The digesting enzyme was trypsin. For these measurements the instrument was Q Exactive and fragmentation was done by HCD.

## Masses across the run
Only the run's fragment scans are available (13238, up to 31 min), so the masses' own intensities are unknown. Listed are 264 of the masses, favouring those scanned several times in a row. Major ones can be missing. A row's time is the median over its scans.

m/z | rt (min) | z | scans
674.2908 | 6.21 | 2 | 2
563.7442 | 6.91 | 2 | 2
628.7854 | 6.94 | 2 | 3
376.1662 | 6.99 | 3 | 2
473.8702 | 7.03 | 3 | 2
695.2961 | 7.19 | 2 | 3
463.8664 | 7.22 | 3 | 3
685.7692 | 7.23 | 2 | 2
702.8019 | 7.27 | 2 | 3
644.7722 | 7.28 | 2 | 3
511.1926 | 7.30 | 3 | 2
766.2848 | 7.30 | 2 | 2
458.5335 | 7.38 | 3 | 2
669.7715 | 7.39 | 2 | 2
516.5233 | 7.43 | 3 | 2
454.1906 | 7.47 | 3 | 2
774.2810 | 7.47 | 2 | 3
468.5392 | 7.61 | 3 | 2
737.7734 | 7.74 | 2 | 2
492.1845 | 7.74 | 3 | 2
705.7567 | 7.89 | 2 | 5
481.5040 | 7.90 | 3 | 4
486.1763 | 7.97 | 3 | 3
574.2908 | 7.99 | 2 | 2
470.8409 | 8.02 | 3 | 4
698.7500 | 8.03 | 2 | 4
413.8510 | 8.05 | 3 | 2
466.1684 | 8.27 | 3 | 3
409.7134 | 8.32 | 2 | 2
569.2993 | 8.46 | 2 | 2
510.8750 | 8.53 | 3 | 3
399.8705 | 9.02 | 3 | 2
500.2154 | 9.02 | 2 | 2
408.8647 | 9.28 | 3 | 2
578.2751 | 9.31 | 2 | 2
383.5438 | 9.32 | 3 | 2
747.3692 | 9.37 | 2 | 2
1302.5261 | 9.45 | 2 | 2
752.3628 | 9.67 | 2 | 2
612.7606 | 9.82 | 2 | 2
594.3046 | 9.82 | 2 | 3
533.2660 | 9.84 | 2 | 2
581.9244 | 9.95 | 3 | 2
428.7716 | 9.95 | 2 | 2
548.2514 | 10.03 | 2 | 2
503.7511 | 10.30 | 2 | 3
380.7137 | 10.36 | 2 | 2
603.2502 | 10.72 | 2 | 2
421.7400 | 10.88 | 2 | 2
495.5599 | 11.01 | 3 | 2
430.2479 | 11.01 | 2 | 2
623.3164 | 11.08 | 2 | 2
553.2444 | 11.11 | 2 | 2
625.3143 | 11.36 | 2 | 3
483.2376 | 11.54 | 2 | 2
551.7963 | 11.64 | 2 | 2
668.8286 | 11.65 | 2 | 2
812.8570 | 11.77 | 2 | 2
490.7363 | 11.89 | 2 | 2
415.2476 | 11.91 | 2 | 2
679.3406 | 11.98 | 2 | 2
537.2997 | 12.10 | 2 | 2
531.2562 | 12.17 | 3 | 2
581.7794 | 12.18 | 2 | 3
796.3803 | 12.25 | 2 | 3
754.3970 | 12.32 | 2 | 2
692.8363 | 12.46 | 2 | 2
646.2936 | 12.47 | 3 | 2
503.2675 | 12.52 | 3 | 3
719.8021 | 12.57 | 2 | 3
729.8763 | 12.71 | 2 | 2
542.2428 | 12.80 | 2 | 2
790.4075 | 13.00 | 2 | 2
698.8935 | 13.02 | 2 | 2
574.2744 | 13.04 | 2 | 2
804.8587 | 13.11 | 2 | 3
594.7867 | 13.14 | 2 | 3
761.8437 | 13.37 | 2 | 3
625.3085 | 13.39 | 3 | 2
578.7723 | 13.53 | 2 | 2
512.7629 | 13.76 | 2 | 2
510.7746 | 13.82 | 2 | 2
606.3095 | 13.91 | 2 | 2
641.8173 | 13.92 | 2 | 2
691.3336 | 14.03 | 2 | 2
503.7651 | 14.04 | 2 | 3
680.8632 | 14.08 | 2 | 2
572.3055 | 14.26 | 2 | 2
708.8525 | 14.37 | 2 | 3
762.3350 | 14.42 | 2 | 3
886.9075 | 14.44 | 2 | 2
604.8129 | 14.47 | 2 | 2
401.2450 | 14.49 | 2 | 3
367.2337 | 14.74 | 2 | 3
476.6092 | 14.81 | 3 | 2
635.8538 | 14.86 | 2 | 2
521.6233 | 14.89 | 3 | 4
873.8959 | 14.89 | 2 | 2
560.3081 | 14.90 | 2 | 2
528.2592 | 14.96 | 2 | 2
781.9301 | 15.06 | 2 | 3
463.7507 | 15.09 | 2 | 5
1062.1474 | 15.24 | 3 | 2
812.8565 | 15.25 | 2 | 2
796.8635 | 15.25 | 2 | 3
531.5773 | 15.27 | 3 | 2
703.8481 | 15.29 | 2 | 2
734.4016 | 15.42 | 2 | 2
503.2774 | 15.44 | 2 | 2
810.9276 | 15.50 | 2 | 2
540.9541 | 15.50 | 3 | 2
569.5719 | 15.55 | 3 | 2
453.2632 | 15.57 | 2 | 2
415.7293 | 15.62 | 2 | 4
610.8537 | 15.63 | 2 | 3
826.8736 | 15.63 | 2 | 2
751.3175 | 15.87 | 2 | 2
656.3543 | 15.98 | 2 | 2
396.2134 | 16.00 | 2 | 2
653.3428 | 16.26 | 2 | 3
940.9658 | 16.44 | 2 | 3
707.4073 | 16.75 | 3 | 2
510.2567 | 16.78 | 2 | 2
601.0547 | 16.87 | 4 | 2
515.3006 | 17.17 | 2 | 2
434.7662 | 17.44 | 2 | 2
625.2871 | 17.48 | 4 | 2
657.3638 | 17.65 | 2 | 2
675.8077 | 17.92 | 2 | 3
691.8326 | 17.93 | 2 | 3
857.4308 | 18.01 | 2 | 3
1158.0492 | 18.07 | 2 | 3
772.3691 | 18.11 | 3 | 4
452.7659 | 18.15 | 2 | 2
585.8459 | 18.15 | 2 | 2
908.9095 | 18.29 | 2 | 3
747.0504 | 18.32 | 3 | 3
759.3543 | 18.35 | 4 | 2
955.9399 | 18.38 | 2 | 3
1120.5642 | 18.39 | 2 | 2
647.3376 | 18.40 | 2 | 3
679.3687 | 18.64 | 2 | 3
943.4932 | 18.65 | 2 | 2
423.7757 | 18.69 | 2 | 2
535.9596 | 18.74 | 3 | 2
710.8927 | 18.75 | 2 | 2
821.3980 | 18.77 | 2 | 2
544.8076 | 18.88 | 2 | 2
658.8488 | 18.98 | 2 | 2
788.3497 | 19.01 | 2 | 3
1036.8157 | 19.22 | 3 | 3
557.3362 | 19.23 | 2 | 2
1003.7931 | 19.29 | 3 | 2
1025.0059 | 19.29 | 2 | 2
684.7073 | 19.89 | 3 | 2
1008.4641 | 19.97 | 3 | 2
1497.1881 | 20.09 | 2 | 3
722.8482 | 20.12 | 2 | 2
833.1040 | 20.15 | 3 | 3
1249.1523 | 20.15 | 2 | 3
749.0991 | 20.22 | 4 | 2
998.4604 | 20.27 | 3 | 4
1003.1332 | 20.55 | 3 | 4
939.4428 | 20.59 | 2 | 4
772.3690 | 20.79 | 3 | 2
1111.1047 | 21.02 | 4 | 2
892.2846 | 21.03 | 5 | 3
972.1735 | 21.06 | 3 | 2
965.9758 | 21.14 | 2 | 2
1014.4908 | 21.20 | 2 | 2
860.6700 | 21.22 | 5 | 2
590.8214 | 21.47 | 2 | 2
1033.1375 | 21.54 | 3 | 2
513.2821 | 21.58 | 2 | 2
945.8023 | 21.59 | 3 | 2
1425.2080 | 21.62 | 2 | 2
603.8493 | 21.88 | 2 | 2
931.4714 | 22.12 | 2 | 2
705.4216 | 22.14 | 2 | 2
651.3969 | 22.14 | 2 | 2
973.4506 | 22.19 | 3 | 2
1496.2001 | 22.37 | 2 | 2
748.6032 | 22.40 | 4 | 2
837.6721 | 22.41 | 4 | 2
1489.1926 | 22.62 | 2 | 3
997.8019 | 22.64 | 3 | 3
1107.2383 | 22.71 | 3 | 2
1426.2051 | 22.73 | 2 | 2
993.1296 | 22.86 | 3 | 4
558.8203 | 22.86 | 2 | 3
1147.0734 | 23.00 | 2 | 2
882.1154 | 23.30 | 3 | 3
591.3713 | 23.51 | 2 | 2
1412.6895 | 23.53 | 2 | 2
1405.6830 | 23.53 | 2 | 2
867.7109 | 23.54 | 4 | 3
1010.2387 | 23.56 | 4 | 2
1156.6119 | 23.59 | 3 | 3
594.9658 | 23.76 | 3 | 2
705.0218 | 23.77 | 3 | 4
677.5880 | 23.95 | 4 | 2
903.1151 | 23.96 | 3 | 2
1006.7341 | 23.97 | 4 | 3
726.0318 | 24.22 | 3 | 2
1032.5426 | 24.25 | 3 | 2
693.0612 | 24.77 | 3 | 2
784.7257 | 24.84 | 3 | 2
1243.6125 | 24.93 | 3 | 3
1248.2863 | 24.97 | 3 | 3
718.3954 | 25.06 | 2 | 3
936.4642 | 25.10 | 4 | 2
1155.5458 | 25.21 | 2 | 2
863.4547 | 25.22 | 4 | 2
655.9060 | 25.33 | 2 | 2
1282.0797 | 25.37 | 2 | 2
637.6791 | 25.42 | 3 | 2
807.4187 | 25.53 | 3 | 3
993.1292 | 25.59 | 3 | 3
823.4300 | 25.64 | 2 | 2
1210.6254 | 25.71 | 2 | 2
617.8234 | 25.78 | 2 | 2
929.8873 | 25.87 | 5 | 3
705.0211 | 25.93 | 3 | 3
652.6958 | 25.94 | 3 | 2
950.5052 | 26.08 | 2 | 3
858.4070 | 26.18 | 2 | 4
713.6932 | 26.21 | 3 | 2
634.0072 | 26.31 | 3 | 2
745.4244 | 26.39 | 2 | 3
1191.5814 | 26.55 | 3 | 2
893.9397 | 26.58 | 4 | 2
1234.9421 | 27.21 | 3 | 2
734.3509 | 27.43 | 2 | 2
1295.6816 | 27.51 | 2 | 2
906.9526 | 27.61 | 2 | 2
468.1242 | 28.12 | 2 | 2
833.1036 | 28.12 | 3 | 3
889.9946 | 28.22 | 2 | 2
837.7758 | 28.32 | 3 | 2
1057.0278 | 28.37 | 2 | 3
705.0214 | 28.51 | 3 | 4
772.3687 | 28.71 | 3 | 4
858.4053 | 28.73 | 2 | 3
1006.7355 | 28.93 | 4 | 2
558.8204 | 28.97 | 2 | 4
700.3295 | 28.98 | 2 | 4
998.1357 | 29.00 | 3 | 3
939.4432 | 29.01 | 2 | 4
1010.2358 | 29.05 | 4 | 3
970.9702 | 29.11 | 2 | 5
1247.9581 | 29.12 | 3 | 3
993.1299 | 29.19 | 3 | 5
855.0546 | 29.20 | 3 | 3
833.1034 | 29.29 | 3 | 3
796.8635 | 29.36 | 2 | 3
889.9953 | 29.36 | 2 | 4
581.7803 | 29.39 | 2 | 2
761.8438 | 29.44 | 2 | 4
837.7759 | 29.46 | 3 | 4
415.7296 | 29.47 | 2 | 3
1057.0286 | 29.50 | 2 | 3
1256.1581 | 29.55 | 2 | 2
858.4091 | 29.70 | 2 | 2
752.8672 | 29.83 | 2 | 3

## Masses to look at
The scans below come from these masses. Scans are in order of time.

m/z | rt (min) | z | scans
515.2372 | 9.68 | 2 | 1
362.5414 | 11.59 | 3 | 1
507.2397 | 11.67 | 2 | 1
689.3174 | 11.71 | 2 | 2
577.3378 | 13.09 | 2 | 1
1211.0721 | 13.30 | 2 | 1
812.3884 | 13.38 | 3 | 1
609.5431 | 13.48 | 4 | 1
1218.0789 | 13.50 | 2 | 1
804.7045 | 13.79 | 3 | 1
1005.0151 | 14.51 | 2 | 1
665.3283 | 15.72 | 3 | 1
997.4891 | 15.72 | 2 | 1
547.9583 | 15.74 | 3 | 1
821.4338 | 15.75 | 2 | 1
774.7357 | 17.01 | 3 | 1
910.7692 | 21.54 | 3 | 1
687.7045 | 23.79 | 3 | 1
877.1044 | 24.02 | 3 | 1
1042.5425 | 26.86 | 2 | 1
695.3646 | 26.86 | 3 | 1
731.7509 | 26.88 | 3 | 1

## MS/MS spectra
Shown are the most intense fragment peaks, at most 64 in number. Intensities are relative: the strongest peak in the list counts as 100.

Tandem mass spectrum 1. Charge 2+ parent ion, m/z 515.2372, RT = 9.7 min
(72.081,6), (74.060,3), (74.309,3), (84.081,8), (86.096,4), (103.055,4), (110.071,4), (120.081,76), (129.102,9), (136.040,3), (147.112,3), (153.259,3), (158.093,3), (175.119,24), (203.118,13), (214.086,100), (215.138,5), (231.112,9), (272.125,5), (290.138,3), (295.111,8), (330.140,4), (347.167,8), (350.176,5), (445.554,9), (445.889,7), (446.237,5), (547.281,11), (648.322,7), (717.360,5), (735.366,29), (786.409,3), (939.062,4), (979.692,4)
First choice: unknown

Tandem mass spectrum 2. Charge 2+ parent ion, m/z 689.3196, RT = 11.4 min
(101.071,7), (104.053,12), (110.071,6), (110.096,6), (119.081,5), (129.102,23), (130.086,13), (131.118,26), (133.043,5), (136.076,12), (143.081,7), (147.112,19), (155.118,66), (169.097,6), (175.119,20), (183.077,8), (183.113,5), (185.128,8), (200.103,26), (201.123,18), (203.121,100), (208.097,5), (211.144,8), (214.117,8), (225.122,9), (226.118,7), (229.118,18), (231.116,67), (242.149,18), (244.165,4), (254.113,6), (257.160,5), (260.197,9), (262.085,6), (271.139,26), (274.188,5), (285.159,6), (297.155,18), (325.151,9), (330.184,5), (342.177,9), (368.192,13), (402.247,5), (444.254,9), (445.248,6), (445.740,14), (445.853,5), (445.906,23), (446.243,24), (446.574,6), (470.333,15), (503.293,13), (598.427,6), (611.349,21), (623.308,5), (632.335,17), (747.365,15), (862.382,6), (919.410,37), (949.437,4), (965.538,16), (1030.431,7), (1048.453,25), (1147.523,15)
First choice: VMVEGDDETQVR (confident)
Labelled peaks: {"immonium Q": 101.07, "immonium M": 104.05, "y1": 175.12, "a2": 203.12, "b2": 231.12, "y2-NH3": 257.16, "y2": 274.19, "b3": 330.18, "y3": 402.25, "y4": 503.29, "y5": 632.34, "y6": 747.37, "y7": 862.38, "y8": 919.41, "y9": 1048.45, "y10": 1147.52}

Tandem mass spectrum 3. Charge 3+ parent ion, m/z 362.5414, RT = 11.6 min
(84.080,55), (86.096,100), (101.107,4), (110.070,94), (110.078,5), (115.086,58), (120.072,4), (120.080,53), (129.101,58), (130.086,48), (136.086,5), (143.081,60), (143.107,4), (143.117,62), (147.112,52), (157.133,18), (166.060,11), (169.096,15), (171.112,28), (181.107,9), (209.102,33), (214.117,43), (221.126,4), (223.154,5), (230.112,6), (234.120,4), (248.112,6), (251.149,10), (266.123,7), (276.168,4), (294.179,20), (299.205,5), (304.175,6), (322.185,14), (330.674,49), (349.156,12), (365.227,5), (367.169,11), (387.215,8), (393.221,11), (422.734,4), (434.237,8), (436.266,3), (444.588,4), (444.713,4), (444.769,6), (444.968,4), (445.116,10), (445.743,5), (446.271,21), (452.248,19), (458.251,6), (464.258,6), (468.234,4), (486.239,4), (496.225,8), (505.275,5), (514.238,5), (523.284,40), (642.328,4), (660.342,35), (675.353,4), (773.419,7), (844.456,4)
First choice: VAAAIHAGTFK (confident)
Labelled peaks: {"immonium K-NH3": 84.08, "immonium L/I": 86.10, "immonium K": 101.11, "immonium H": 110.07, "internal AA-CO": 115.09, "immonium F": 120.08, "y1-H2O": 129.10, "y1-NH3": 130.09, "internal AA": 143.08, "a2": 143.12, "y1": 147.11, "b2": 171.11, "internal HA-CO": 181.11, "internal HA": 209.10, "internal AAA": 214.12, "internal IH-CO": 223.15, "internal AGT": 230.11, "internal IH": 251.15, "internal HAG": 266.12, "y2-H2O": 276.17, "y2": 294.18, "internal AIH": 322.19, "y6++": 330.67, "internal HAGT": 367.17, "y7++": 387.22, "internal AAIH": 393.22, "y8++": 422.73, "y4-H2O": 434.24, "y4": 452.25, "y9++": 458.25, "y5-H2O": 505.28, "y5": 523.28, "y6-H2O": 642.33, "y6": 660.34, "y7": 773.42, "y8": 844.46}

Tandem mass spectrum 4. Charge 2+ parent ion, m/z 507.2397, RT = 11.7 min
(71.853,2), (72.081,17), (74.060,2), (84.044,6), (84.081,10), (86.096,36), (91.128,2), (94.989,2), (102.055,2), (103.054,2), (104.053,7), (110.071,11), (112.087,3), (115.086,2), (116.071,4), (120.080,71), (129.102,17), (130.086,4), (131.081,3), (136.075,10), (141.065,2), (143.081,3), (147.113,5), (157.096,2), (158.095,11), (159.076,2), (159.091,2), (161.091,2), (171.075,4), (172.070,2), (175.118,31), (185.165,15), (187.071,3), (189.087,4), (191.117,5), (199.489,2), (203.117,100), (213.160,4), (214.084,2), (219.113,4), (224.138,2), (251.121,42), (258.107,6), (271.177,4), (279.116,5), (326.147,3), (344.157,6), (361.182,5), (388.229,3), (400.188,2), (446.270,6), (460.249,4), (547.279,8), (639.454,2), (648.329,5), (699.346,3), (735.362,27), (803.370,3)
First choice: unidentified

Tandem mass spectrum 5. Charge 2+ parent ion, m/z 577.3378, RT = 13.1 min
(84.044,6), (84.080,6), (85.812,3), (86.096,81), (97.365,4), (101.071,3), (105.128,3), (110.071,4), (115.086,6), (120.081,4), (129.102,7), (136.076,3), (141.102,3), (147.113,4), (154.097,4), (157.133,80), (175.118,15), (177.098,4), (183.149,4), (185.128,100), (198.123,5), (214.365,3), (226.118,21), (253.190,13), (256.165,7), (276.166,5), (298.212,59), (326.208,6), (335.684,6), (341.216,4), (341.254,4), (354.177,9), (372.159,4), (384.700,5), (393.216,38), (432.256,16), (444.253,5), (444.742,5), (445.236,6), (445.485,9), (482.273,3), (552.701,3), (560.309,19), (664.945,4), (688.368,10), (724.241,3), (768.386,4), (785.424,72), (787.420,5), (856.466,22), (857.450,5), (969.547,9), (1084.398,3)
First choice: AILAPQQGVTR (confident)
Labelled peaks: {"immonium Q-NH3": 84.04, "immonium L/I": 86.10, "immonium Q": 101.07, "a2": 157.13, "y1": 175.12, "b2": 185.13, "internal PQ-CO": 198.12, "internal PQ": 226.12, "y2": 276.17, "b3": 298.21, "y6-H2O++": 335.68, "internal PQQ": 354.18, "y7-NH3++": 384.70, "y7++": 393.22, "y4": 432.26, "y5": 560.31, "y6": 688.37, "y7": 785.42, "y8": 856.47, "y9": 969.55}

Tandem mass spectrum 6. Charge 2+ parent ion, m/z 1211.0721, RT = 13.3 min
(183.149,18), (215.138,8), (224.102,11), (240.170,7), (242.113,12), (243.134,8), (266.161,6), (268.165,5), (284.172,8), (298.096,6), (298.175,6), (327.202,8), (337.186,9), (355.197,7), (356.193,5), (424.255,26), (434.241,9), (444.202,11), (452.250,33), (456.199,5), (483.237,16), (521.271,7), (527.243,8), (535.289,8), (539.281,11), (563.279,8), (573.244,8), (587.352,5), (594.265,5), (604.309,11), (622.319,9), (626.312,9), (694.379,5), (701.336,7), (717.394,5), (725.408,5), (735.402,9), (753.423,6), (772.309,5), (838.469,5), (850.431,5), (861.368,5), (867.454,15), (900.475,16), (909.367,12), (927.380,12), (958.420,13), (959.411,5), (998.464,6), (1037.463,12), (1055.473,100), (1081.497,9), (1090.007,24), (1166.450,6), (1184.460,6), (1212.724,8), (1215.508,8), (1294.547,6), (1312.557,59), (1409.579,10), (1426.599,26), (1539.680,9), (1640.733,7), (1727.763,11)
First choice: LEPSGPISTINPC[+57.0215]PPC[+57.0215]KEC[+57.0215]HK (confident)
Labelled peaks: {"a2": 215.14, "internal PSG-H2O": 224.10, "internal PSG": 242.11, "b2": 243.13, "y2-H2O": 266.16, "internal GPI": 268.17, "y2": 284.17, "internal C[+57.0215]H": 298.10, "internal PIS": 298.18, "internal SGPI": 355.20, "y3": 444.20, "internal PSGPI": 452.25, "internal PPC[+57.0215]K": 483.24, "internal PSGPIS": 539.28, "b6-H2O": 563.28, "y4": 573.24, "b7": 694.38, "y5": 701.34, "internal PPC[+57.0215]KEC[+57.0215]": 772.31, "y6": 861.37, "y7": 958.42, "y8-H2O": 1037.46, "y8": 1055.47, "y19-NH3++": 1081.50, "y19++": 1090.01, "y9": 1215.51, "y10-H2O": 1294.55, "y10": 1312.56, "y11-NH3": 1409.58, "y11": 1426.60, "y12": 1539.68, "y13": 1640.73, "y14": 1727.76}

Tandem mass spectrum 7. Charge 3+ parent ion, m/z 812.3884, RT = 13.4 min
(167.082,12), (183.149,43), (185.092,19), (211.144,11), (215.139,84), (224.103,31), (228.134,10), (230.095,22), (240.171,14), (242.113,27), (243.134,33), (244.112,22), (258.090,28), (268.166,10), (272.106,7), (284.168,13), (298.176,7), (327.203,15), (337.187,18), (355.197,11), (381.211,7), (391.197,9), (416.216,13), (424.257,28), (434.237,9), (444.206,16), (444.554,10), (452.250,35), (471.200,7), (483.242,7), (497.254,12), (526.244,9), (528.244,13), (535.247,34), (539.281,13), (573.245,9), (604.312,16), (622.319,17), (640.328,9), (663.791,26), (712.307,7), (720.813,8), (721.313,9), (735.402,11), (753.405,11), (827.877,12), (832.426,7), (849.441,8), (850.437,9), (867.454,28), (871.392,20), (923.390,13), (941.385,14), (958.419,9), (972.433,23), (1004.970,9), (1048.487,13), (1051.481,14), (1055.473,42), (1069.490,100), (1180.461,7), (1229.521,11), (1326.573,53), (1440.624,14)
Relative to scan 6, the neutral mass is about 14.01 Da heavier. Recurring here: that scan's b2, y2, y3 and y4. Moved by the same mass: that scan's y7 to 972.43, y8 to 1069.49, y9 to 1229.52, y10 to 1326.57, y11 to 1440.62.
First choice: LEPSGPISTINPC[+57.0215]PPC[+71.0371]KEC[+57.0215]HK (likely)
Labelled peaks: {"internal PS-H2O": 167.08, "internal PI-CO": 183.15, "internal PS": 185.09, "internal PI": 211.14, "a2": 215.14, "internal PSG-H2O": 224.10, "internal IN": 228.13, "internal PC[+57.0215]-CO": 230.10, "internal PSG": 242.11, "b2": 243.13, "internal PC[+71.0371]-CO": 244.11, "internal PC[+57.0215]": 258.09, "internal GPI": 268.17, "internal PC[+71.0371]": 272.11, "y2": 284.17, "internal PIS": 298.18, "internal SGPI": 355.20, "internal STIN": 416.22, "y3": 444.21, "internal PSGPI": 452.25, "internal PPC[+71.0371]K": 497.25, "y8-H2O++": 526.24, "y8++": 535.25, "internal PSGPIS": 539.28, "y4": 573.25, "y10++": 663.79, "y11-NH3++": 712.31, "y11++": 720.81, "y11++ M+1": 721.31, "y13++": 827.88, "y14++": 871.39, "y7": 972.43, "y17++": 1004.97, "y18++": 1048.49, "y8-H2O": 1051.48, "y8": 1069.49, "y9": 1229.52, "y10": 1326.57, "y11": 1440.62}

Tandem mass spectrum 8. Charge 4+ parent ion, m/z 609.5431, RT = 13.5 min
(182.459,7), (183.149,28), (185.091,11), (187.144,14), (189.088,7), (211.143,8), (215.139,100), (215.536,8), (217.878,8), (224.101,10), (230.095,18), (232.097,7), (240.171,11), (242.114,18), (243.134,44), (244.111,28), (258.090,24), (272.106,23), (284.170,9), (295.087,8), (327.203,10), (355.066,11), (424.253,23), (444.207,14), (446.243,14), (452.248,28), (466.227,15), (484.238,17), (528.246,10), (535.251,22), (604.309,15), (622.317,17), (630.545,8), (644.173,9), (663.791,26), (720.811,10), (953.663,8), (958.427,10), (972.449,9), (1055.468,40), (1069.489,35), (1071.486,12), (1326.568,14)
First choice: LEPSGPISTINPC[+57.0215]PPC[+57.0215]KE[+14.0157]C[+57.0215]HK (unlikely) / LEPSGPISTINPC[+57.0215]PPC[+57.0215]K[+14.0157]EC[+57.0215]HK (unlikely)
These differ only in where the modification sits.
Labelled peaks for the leading candidate: {"internal PI-CO": 183.15, "internal PS": 185.09, "internal ST": 189.09, "internal PI": 211.14, "a2": 215.14, "internal PSG-H2O": 224.10, "internal PC[+57.0215]-CO": 230.10, "internal PSG": 242.11, "b2": 243.13, "internal PC[+57.0215]": 258.09, "y2": 284.17, "y3": 444.21, "internal PSGPI": 452.25, "b5-H2O": 466.23, "b5": 484.24, "y8++": 535.25, "y10++": 663.79, "y11++": 720.81, "y7": 972.45, "y8": 1069.49, "y10": 1326.57}

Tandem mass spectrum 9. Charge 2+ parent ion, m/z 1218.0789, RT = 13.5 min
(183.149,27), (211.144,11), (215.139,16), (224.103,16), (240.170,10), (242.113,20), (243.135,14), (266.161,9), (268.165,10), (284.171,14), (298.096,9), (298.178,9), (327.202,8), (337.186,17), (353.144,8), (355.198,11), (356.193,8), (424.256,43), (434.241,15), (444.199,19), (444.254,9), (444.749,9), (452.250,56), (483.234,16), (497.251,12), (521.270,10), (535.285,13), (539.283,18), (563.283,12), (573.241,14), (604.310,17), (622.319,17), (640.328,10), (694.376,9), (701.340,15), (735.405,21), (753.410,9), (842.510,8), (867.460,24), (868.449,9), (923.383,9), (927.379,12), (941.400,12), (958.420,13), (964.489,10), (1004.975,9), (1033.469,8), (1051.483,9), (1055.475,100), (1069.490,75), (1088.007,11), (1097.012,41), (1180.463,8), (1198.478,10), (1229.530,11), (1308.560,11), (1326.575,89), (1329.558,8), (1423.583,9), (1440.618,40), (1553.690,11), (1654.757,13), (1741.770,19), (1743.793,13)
Against scan 6, the neutral mass is about 14.01 Da heavier. The peaks in common include scan 6's b2, b7, y2, y3, y4, y5, y7 and y8. Shifted by that mass: scan 6's y9 to 1229.53, y10 to 1326.58, y11 to 1440.62, y12 to 1553.69, y13 to 1654.76.
First choice: LEPSGPISTINPC[+71.0371]PPC[+57.0215]KEC[+57.0215]HK (probable)
Labelled peaks: {"internal PI-CO": 183.15, "internal PI": 211.14, "a2": 215.14, "internal PSG-H2O": 224.10, "internal PSG": 242.11, "b2": 243.14, "y2-H2O": 266.16, "internal GPI": 268.17, "y2": 284.17, "internal C[+57.0215]H": 298.10, "internal PIS": 298.18, "internal SGPI": 355.20, "y3": 444.20, "internal PSGPI": 452.25, "internal PPC[+57.0215]K": 483.23, "internal PSGPIS": 539.28, "b6-H2O": 563.28, "y4": 573.24, "b7": 694.38, "y5": 701.34, "y7-NH3": 941.40, "y7": 958.42, "y17++": 1004.98, "y8": 1055.48, "y19-H2O++": 1088.01, "y19++": 1097.01, "y9": 1229.53, "y10-H2O": 1308.56, "y10": 1326.58, "y11-NH3": 1423.58, "y11": 1440.62, "y12": 1553.69, "y13": 1654.76, "y14": 1741.77}

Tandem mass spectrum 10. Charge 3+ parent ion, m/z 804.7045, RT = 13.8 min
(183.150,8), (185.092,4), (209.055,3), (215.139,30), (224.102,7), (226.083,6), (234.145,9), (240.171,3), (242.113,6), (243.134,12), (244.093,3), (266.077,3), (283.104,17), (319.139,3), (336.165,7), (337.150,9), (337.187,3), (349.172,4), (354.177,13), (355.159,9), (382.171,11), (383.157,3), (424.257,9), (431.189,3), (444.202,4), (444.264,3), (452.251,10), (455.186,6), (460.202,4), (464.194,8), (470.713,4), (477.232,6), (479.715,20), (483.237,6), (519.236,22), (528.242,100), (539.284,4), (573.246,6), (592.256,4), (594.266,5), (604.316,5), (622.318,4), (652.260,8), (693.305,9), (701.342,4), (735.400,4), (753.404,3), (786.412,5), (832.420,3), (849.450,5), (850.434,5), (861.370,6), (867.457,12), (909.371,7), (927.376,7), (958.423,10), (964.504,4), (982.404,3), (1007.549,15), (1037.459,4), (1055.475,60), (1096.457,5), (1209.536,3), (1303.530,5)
First choice: LEPSGPISTINPC[+47.9847]PPC[+57.0215]KEC[+57.0215]HK (possible)
Labelled peaks: {"internal PS": 185.09, "a2": 215.14, "internal PSG-H2O": 224.10, "internal PSG": 242.11, "b2": 243.13, "y6++": 431.19, "y3": 444.20, "internal PSGPI": 452.25, "y7-H2O++": 470.71, "y7++": 479.72, "internal PPC[+57.0215]K": 483.24, "y8-H2O++": 519.24, "y8++": 528.24, "internal PSGPIS": 539.28, "y4": 573.25, "y10++": 652.26, "y5": 701.34, "y6": 861.37, "y7": 958.42, "y8-H2O": 1037.46, "y8": 1055.48, "y10": 1303.53}

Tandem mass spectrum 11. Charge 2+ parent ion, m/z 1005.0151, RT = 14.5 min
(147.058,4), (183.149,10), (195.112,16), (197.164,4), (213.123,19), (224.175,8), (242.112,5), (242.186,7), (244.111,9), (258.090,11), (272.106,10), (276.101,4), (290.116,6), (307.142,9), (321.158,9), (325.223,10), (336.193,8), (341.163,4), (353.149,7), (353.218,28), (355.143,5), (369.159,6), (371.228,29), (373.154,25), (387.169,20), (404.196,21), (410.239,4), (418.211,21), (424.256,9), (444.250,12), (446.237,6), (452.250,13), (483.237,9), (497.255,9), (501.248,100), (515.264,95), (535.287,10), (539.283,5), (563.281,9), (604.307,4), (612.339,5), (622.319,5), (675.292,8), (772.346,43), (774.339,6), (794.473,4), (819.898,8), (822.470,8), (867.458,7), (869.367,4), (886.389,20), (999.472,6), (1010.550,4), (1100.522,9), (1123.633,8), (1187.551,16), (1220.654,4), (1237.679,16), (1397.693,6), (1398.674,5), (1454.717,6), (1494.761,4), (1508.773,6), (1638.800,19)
First choice: KLEPSGPISTINPC[+71.0371]PPC[+57.0215]K (probable)
Labelled peaks: {"internal PP": 195.11, "b2-H2O": 224.18, "internal PSG": 242.11, "b2": 242.19, "internal PC[+71.0371]-CO": 244.11, "internal PC[+57.0215]": 258.09, "internal PC[+71.0371]": 272.11, "y2-NH3": 290.12, "y2": 307.14, "b3-H2O": 353.22, "internal PPC[+57.0215]": 355.14, "internal PC[+71.0371]P": 369.16, "b3": 371.23, "y3-NH3": 387.17, "y3": 404.20, "internal PSGPI": 452.25, "y4-H2O": 483.24, "y4": 501.25, "internal PSGPIS": 539.28, "b6": 612.34, "y5": 675.29, "y6": 772.35, "a8": 794.47, "y15++": 819.90, "b8": 822.47, "y7-NH3": 869.37, "y7": 886.39, "y8": 999.47, "b10": 1010.55, "y9": 1100.52, "b11": 1123.63, "y10": 1187.55, "b12-NH3": 1220.65, "b12": 1237.68, "y12": 1397.69, "y13": 1454.72, "b14": 1508.77, "y15": 1638.80}

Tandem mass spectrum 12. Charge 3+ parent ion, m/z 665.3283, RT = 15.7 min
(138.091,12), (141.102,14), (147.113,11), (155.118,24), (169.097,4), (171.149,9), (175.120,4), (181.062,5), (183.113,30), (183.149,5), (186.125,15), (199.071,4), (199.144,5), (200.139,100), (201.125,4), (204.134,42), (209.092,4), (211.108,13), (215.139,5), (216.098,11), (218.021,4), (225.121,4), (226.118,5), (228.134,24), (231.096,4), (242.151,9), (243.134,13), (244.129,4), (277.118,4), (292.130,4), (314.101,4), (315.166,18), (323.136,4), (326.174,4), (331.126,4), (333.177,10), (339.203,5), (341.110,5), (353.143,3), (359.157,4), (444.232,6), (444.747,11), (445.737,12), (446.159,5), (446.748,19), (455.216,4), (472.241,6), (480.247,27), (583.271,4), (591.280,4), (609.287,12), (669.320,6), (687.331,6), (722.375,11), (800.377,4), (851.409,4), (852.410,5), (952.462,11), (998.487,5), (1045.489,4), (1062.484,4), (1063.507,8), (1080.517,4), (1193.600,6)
First choice: NLSQDDKLQTELEFEGK (confident)
Labelled peaks: {"y1": 147.11, "internal LS-H2O": 183.11, "y2-H2O": 186.13, "a2": 200.14, "internal LS": 201.13, "y2": 204.13, "b2-NH3": 211.11, "internal EL-CO": 215.14, "internal SQ": 216.10, "internal EL-H2O": 225.12, "b2": 228.13, "internal TE": 231.10, "internal LQ": 242.15, "internal EL": 243.13, "internal DK": 244.13, "internal EF": 277.12, "b3": 315.17, "internal SQD": 331.13, "y3": 333.18, "internal DDK": 359.16, "internal DDKL": 472.24, "y4": 480.25, "y5-H2O": 591.28, "y5": 609.29, "y6": 722.38, "y7": 851.41, "y8": 952.46, "y9": 1080.52, "y10": 1193.60}

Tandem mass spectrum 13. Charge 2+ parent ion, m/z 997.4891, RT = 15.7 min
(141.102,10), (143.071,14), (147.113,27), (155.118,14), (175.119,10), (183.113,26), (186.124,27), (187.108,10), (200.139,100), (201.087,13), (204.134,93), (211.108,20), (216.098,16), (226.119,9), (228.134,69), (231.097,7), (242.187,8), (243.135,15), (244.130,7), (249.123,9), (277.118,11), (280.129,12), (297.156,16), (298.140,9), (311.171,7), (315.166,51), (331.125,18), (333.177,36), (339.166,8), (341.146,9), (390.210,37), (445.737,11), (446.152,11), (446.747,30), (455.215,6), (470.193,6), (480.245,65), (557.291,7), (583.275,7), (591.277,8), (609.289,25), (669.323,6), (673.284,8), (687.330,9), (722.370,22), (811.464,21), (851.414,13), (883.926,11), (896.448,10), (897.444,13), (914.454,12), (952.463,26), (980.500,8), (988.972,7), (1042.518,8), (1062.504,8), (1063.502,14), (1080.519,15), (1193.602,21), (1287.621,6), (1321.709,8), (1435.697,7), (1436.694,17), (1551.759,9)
Same neutral mass as scan 12, in a different charge state and at about the same time. The peaks in common include scan 12's y3, y4, y5, y6, y7, y8, y9 and y10.
First choice: NLSQDDKLQTELEFEGK (confident)
Labelled peaks: {"y1": 147.11, "y2-H2O": 186.12, "y2-NH3": 187.11, "a2": 200.14, "y2": 204.13, "b2-NH3": 211.11, "internal SQ": 216.10, "b2": 228.13, "internal TE": 231.10, "internal KL": 242.19, "internal EL": 243.14, "internal DK": 244.13, "internal EF-CO": 249.12, "internal EF": 277.12, "b3-H2O": 297.16, "b3-NH3": 298.14, "b3": 315.17, "internal SQD": 331.13, "y3": 333.18, "internal SQDD": 446.15, "y4": 480.25, "y5-H2O": 591.28, "y5": 609.29, "b6": 673.28, "y6": 722.37, "y7": 851.41, "y15++": 883.93, "b8-H2O": 896.45, "b8": 914.45, "y8": 952.46, "parent-NH3++": 988.97, "b9": 1042.52, "y9-H2O": 1062.50, "y9-NH3": 1063.50, "y9": 1080.52, "y10": 1193.60, "y11": 1321.71, "y13": 1551.76}

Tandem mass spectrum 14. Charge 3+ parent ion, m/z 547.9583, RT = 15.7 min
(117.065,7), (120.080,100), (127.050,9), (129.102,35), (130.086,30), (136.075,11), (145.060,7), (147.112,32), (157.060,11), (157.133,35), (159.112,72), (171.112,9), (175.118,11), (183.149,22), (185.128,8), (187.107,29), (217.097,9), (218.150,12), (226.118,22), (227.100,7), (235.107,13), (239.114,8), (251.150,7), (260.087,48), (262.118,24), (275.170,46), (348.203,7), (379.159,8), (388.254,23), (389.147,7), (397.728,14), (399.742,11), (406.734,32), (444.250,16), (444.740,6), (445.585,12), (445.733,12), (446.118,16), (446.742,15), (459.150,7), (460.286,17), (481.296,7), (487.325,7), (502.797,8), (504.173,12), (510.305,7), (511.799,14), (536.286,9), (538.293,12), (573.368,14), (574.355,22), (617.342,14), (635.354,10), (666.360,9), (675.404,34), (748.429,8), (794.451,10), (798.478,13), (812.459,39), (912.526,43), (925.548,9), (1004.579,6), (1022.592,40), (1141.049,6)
First choice: VSGDFNPIHTSVIGAK (confident)
Labelled peaks: {"internal SG-CO": 117.07, "immonium F": 120.08, "internal SG-H2O": 127.05, "y1-H2O": 129.10, "y1-NH3": 130.09, "internal SG": 145.06, "y1": 147.11, "a2": 159.11, "internal IG": 171.11, "b2": 187.11, "y2": 218.15, "b3-H2O": 226.12, "internal HT": 239.11, "internal IH": 251.15, "internal SGD": 260.09, "internal FN": 262.12, "y3": 275.17, "internal PIH": 348.20, "y4": 388.25, "y8-H2O++": 397.73, "y8++": 406.73, "y5": 487.33, "y10-H2O++": 502.80, "y10++": 511.80, "y6": 574.36, "internal PIHTSV": 635.35, "y7": 675.40, "y8-H2O": 794.45, "y8": 812.46, "y9": 925.55, "y10-H2O": 1004.58, "y10": 1022.59}

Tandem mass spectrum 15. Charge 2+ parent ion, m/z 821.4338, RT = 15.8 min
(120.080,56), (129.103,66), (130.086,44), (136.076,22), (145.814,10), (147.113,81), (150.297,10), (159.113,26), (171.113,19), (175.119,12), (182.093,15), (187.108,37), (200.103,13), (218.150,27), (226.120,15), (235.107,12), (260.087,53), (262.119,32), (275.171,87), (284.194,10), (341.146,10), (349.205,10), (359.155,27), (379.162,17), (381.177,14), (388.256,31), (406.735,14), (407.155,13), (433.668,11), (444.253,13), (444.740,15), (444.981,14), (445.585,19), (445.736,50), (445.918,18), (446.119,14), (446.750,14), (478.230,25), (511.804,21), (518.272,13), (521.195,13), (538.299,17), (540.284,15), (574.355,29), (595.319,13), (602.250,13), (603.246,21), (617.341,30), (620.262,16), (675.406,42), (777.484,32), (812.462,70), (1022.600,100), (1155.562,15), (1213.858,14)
Same neutral mass as scan 14, in a different charge state and at about the same time. Shared peaks include that scan's y3, y4, y6, y7, y8, y8++, y10 and y10++.
First choice: VSGDFNPIHTSVIGAK (confident)
Labelled peaks: {"immonium F": 120.08, "y1-H2O": 129.10, "y1-NH3": 130.09, "y1": 147.11, "a2": 159.11, "internal IG": 171.11, "b2": 187.11, "y2": 218.15, "b3-H2O": 226.12, "internal SGD": 260.09, "internal FN": 262.12, "y3": 275.17, "b4-H2O": 341.15, "b4": 359.16, "y4": 388.26, "y8++": 406.74, "internal SGDF": 407.16, "y10++": 511.80, "y6": 574.36, "b6-H2O": 602.25, "b6-NH3": 603.25, "b6": 620.26, "y7": 675.41, "y8": 812.46, "y10": 1022.60}

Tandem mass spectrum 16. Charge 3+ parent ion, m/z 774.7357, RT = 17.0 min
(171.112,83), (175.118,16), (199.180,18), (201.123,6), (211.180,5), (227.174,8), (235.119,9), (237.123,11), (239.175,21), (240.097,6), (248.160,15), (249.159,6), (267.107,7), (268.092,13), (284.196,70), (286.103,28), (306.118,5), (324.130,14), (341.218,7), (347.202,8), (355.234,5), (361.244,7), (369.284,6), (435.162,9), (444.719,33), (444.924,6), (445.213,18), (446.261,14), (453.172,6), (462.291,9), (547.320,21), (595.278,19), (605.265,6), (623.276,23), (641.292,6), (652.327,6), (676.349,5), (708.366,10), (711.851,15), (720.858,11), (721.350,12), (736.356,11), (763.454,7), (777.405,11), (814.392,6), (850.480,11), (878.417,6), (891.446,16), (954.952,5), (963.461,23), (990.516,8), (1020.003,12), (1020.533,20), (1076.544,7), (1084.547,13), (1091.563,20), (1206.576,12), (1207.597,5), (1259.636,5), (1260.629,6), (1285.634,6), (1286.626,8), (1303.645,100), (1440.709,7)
First choice: AVLLGLEGEHPDTVNTETVATR (confident)
Labelled peaks: {"b2": 171.11, "y1": 175.12, "internal LL-CO": 199.18, "internal TV": 201.12, "internal LL": 227.17, "internal HP": 235.12, "internal EH": 267.11, "b3": 284.20, "internal GEH-H2O": 306.12, "internal GEH": 324.13, "y3": 347.20, "internal EGEH": 453.17, "y5": 547.32, "y12++": 652.33, "y13-H2O++": 711.85, "y13++": 720.86, "y7": 777.41, "y16++": 878.42, "y8": 891.45, "y18-NH3++": 954.95, "y18++": 963.46, "y9": 990.52, "y19++": 1020.00, "y20++": 1076.54, "y10": 1091.56, "y12-H2O": 1285.63, "y12-NH3": 1286.63, "y12": 1303.65, "y13": 1440.71}

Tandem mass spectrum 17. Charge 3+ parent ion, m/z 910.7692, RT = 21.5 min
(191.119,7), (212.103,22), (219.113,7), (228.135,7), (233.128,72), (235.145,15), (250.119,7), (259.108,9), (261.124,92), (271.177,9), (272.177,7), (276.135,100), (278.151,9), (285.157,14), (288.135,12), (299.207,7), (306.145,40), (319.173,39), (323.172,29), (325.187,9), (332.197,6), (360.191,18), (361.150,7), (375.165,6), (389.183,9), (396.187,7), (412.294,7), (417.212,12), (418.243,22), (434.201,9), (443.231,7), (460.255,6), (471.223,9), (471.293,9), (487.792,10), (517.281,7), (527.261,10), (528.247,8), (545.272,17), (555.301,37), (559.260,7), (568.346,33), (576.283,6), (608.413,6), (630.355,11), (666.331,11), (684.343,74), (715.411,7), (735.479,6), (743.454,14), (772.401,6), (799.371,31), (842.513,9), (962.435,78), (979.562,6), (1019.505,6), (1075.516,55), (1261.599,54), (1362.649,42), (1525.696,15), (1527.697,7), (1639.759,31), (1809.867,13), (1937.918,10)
First choice: SAFQPYVGAGINYTWIYDEHVGSR (confident)
Labelled peaks: {"internal AF-CO": 191.12, "internal AF": 219.11, "internal IN": 228.14, "internal PY-CO": 233.13, "internal PY": 261.12, "internal FQ": 276.14, "y5++": 278.15, "internal GIN": 285.16, "b3-H2O": 288.14, "b3": 306.15, "y3": 319.17, "internal PYV": 360.19, "internal QPY": 389.18, "internal PYVG": 417.21, "y4": 418.24, "b4": 434.20, "internal PYVGAG": 545.27, "y5": 555.30, "y6-H2O": 666.33, "y6": 684.34, "y7": 799.37, "y8": 962.44, "y9": 1075.52, "y10": 1261.60, "y11": 1362.65, "y12": 1525.70, "y13": 1639.76, "y15": 1809.87, "y17": 1937.92}

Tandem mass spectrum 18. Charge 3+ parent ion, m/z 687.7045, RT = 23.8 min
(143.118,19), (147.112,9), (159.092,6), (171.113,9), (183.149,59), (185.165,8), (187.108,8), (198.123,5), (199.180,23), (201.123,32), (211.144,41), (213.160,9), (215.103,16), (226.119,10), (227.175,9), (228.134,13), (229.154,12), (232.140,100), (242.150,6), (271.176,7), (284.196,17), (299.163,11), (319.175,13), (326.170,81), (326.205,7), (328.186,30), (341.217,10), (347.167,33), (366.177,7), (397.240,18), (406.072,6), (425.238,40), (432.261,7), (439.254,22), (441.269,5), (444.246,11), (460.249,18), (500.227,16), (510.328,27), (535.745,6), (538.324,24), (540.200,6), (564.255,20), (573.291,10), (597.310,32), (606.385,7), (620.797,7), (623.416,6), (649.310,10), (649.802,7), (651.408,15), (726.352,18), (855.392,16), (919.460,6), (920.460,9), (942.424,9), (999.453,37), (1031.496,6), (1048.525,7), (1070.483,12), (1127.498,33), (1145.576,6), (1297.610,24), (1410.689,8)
First choice: LPLDVLIGLGAGSEEHIDGR (possible) / LPLDVLLGLGAGSEEHIDGR (possible)
Leucine and isoleucine cannot be told apart here.
Labelled peaks for the leading candidate: {"internal IG-CO": 143.12, "internal IG": 171.11, "a2": 183.15, "internal VL-CO": 185.17, "internal DV-CO": 187.11, "internal LI-CO": 199.18, "b2": 211.14, "internal VL": 213.16, "internal DV": 215.10, "internal LI": 227.18, "internal GLG": 228.13, "y2": 232.14, "internal LGA": 242.15, "internal LIG": 284.20, "internal PLD": 326.17, "internal LDV": 328.19, "internal IGLG": 341.22, "y3": 347.17, "internal HID": 366.18, "internal PLDV": 425.24, "b4": 439.25, "internal LDVL": 441.27, "y4": 460.25, "y9++": 500.23, "a5": 510.33, "y10++": 535.75, "b5": 538.32, "y11++": 564.26, "y5": 597.31, "y12++": 620.80, "a6": 623.42, "y13++": 649.31, "b6": 651.41, "y6": 726.35, "y7": 855.39, "y8": 942.42, "y9": 999.45, "y10": 1070.48, "y11": 1127.50, "y13": 1297.61, "y14": 1410.69}

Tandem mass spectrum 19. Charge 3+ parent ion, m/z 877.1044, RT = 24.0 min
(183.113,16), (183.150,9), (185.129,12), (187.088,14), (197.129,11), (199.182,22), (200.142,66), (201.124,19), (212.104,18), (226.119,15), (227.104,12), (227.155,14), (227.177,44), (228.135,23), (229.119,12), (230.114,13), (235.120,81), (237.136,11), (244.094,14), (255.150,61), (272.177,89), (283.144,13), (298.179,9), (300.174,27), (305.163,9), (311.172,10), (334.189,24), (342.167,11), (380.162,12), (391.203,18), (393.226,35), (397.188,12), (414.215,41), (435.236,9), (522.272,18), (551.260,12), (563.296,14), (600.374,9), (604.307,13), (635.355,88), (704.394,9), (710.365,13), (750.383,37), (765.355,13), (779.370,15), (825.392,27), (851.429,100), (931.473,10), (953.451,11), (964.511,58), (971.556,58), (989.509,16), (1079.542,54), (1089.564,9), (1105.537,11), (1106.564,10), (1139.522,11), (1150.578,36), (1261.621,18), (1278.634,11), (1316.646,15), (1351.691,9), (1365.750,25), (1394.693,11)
First choice: WLNIPHVTQFDQADITDLEAFR (confident)
Labelled peaks: {"internal VT-H2O": 183.11, "internal LN-CO": 200.14, "internal VT": 201.12, "internal TQ-H2O": 212.10, "internal LN": 228.14, "internal DI": 229.12, "internal TQ": 230.11, "internal PH": 235.12, "internal HV": 237.14, "internal DQ": 244.09, "a2": 272.18, "b2": 300.17, "y2-NH3": 305.16, "internal PHV": 334.19, "y3": 393.23, "b3-NH3": 397.19, "b3": 414.22, "internal PHVT": 435.24, "y4": 522.27, "internal PHVTQ": 563.30, "y5": 635.36, "internal PHVTQF": 710.37, "y6": 750.38, "y7": 851.43, "b16-H2O++": 931.47, "y8": 964.51, "y9": 1079.54, "y10": 1150.58, "y11-NH3": 1261.62, "y11": 1278.63, "b11": 1351.69}

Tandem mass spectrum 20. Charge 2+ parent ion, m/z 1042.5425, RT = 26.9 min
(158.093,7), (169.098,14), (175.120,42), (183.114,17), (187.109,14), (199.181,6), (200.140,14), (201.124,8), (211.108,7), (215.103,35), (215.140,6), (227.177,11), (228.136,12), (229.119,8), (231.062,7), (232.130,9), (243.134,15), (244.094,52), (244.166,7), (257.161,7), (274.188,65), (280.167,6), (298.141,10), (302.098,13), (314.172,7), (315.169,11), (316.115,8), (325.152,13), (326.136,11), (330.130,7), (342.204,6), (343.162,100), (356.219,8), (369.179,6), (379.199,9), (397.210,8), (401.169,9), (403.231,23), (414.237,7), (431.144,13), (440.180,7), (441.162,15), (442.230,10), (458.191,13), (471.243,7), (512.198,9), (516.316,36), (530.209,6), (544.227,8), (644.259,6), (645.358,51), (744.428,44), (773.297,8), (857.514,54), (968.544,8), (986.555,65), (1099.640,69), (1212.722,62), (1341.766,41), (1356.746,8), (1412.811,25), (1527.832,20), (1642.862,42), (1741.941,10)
First choice: VDQVDDAELLELVELEVR (confident)
Labelled peaks: {"y1-NH3": 158.09, "y1": 175.12, "a2": 187.11, "internal LL-CO": 199.18, "internal QV-CO": 200.14, "internal VE-CO": 201.12, "internal VE-H2O": 211.11, "b2": 215.10, "internal EL-CO": 215.14, "internal LL": 227.18, "internal QV": 228.14, "internal VE": 229.12, "internal DD": 231.06, "internal EL": 243.13, "internal DQ": 244.09, "y2-NH3": 257.16, "y2": 274.19, "internal DDA": 302.10, "internal AEL": 314.17, "a3": 315.17, "internal DAE": 316.12, "b3-H2O": 325.15, "b3-NH3": 326.14, "internal VDD": 330.13, "internal ELV": 342.20, "b3": 343.16, "internal ELL": 356.22, "internal VDDA": 401.17, "y3": 403.23, "a4": 414.24, "internal DDAE": 431.14, "b4": 442.23, "internal DQVD": 458.19, "y4": 516.32, "y5": 645.36, "y6": 744.43, "y7": 857.51, "y8-H2O": 968.54, "y8": 986.56, "y9": 1099.64, "y10": 1212.72, "y11": 1341.77, "y12": 1412.81, "y13": 1527.83, "y14": 1642.86, "y15": 1741.94}

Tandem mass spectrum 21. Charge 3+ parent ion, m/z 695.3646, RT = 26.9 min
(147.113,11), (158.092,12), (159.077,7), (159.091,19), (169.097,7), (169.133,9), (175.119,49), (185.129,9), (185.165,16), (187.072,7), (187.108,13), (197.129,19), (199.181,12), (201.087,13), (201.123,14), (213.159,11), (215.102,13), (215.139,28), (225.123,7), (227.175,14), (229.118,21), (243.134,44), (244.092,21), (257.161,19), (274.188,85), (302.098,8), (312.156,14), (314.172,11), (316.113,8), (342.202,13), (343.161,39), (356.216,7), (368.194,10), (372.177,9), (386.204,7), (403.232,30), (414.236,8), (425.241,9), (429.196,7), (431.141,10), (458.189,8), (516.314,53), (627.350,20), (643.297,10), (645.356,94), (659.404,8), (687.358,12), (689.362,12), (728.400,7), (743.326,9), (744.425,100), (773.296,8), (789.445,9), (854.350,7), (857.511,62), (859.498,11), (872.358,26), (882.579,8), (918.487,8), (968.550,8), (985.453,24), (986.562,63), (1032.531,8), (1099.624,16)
The same neutral mass as scan 20, in a different charge state and at about the same time. The peaks in common include scan 20's y2, y3, y4, y5, y6, y7, y8 and y9.
First choice: VDQVDDAELLELVELEVR (confident)
Labelled peaks: {"y1-NH3": 158.09, "internal DA-CO": 159.08, "y1": 175.12, "internal LV-CO": 185.17, "internal DA": 187.07, "a2": 187.11, "internal LL-CO": 199.18, "internal AE": 201.09, "internal VE-CO": 201.12, "internal LV": 213.16, "b2": 215.10, "internal EL-CO": 215.14, "internal EL-H2O": 225.12, "internal LL": 227.18, "internal VE": 229.12, "internal EL": 243.13, "internal DQ": 244.09, "y2-NH3": 257.16, "y2": 274.19, "internal DDA": 302.10, "y5-H2O++": 314.17, "internal DAE": 316.11, "internal ELV": 342.20, "b3": 343.16, "internal ELL": 356.22, "internal ELE": 372.18, "y3-NH3": 386.20, "y3": 403.23, "internal DAEL": 429.20, "internal DDAE": 431.14, "internal DQVD": 458.19, "y4": 516.31, "y5-H2O": 627.35, "y5": 645.36, "parent-H2O+++": 689.36, "b7": 743.33, "y6": 744.43, "b8-H2O": 854.35, "y7": 857.51, "b8": 872.36, "y8-H2O": 968.55, "b9": 985.45, "y8": 986.56, "y9": 1099.62}

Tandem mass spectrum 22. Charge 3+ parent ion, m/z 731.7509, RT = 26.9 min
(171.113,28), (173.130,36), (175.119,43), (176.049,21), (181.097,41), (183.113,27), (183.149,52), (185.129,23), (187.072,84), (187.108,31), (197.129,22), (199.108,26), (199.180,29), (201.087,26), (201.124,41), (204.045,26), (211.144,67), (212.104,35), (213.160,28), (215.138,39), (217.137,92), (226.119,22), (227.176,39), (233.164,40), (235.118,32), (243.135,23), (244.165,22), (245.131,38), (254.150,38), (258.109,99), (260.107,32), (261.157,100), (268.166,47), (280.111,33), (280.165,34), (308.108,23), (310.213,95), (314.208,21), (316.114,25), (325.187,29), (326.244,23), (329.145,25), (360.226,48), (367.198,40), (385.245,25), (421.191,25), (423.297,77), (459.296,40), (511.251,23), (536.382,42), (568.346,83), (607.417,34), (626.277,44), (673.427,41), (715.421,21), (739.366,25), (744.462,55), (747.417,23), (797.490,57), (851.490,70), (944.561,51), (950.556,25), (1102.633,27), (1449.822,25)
First choice: PLVIIAEDVEGEALATLVVNK (confident)
Labelled peaks: {"a2": 183.15, "b2": 211.14, "internal GEA": 258.11, "y2": 261.16, "b3": 310.21, "internal TLV": 314.21, "internal AED": 316.11, "internal LVI": 326.24, "y3": 360.23, "internal ATLV": 385.25, "b4": 423.30, "y4": 459.30, "b5": 536.38, "b6": 607.42, "y6": 673.43, "y7": 744.46, "b8": 851.49, "b9": 950.56}

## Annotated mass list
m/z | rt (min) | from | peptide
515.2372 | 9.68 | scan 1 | unknown
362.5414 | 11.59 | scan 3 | VAAAIHAGTFK
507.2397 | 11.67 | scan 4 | unknown
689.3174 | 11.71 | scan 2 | VMVEGDDETQVR
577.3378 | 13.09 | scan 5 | AILAPQQGVTR
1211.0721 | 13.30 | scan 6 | LEPSGPISTINPC[+57.0215]PPC[+57.0215]KEC[+57.0215]HK
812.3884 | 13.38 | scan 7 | LEPSGPISTINPC[+57.0215]PPC[+71.0371]KEC[+57.0215]HK (uncertain)
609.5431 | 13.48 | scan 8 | LEPSGPISTINPC[+57.0215]PPC[+57.0215]KE[+14.0157]C[+57.0215]HK (only a guess)
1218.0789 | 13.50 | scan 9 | LEPSGPISTINPC[+71.0371]PPC[+57.0215]KEC[+57.0215]HK
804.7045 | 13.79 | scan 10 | LEPSGPISTINPC[+47.9847]PPC[+57.0215]KEC[+57.0215]HK (only a guess)
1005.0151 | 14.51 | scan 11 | KLEPSGPISTINPC[+71.0371]PPC[+57.0215]K
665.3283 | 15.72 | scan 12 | NLSQDDKLQTELEFEGK
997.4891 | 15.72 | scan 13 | NLSQDDKLQTELEFEGK
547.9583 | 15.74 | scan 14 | VSGDFNPIHTSVIGAK
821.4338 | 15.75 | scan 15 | VSGDFNPIHTSVIGAK
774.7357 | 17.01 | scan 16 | AVLLGLEGEHPDTVNTETVATR
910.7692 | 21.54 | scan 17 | SAFQPYVGAGINYTWIYDEHVGSR
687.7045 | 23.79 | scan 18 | LPLDVLIGLGAGSEEHIDGR (I or L uncertain)
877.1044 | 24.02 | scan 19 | WLNIPHVTQFDQADITDLEAFR
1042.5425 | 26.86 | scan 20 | VDQVDDAELLELVELEVR
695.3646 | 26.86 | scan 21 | VDQVDDAELLELVELEVR
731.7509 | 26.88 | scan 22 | PLVIIAEDVEGEALATLVVNK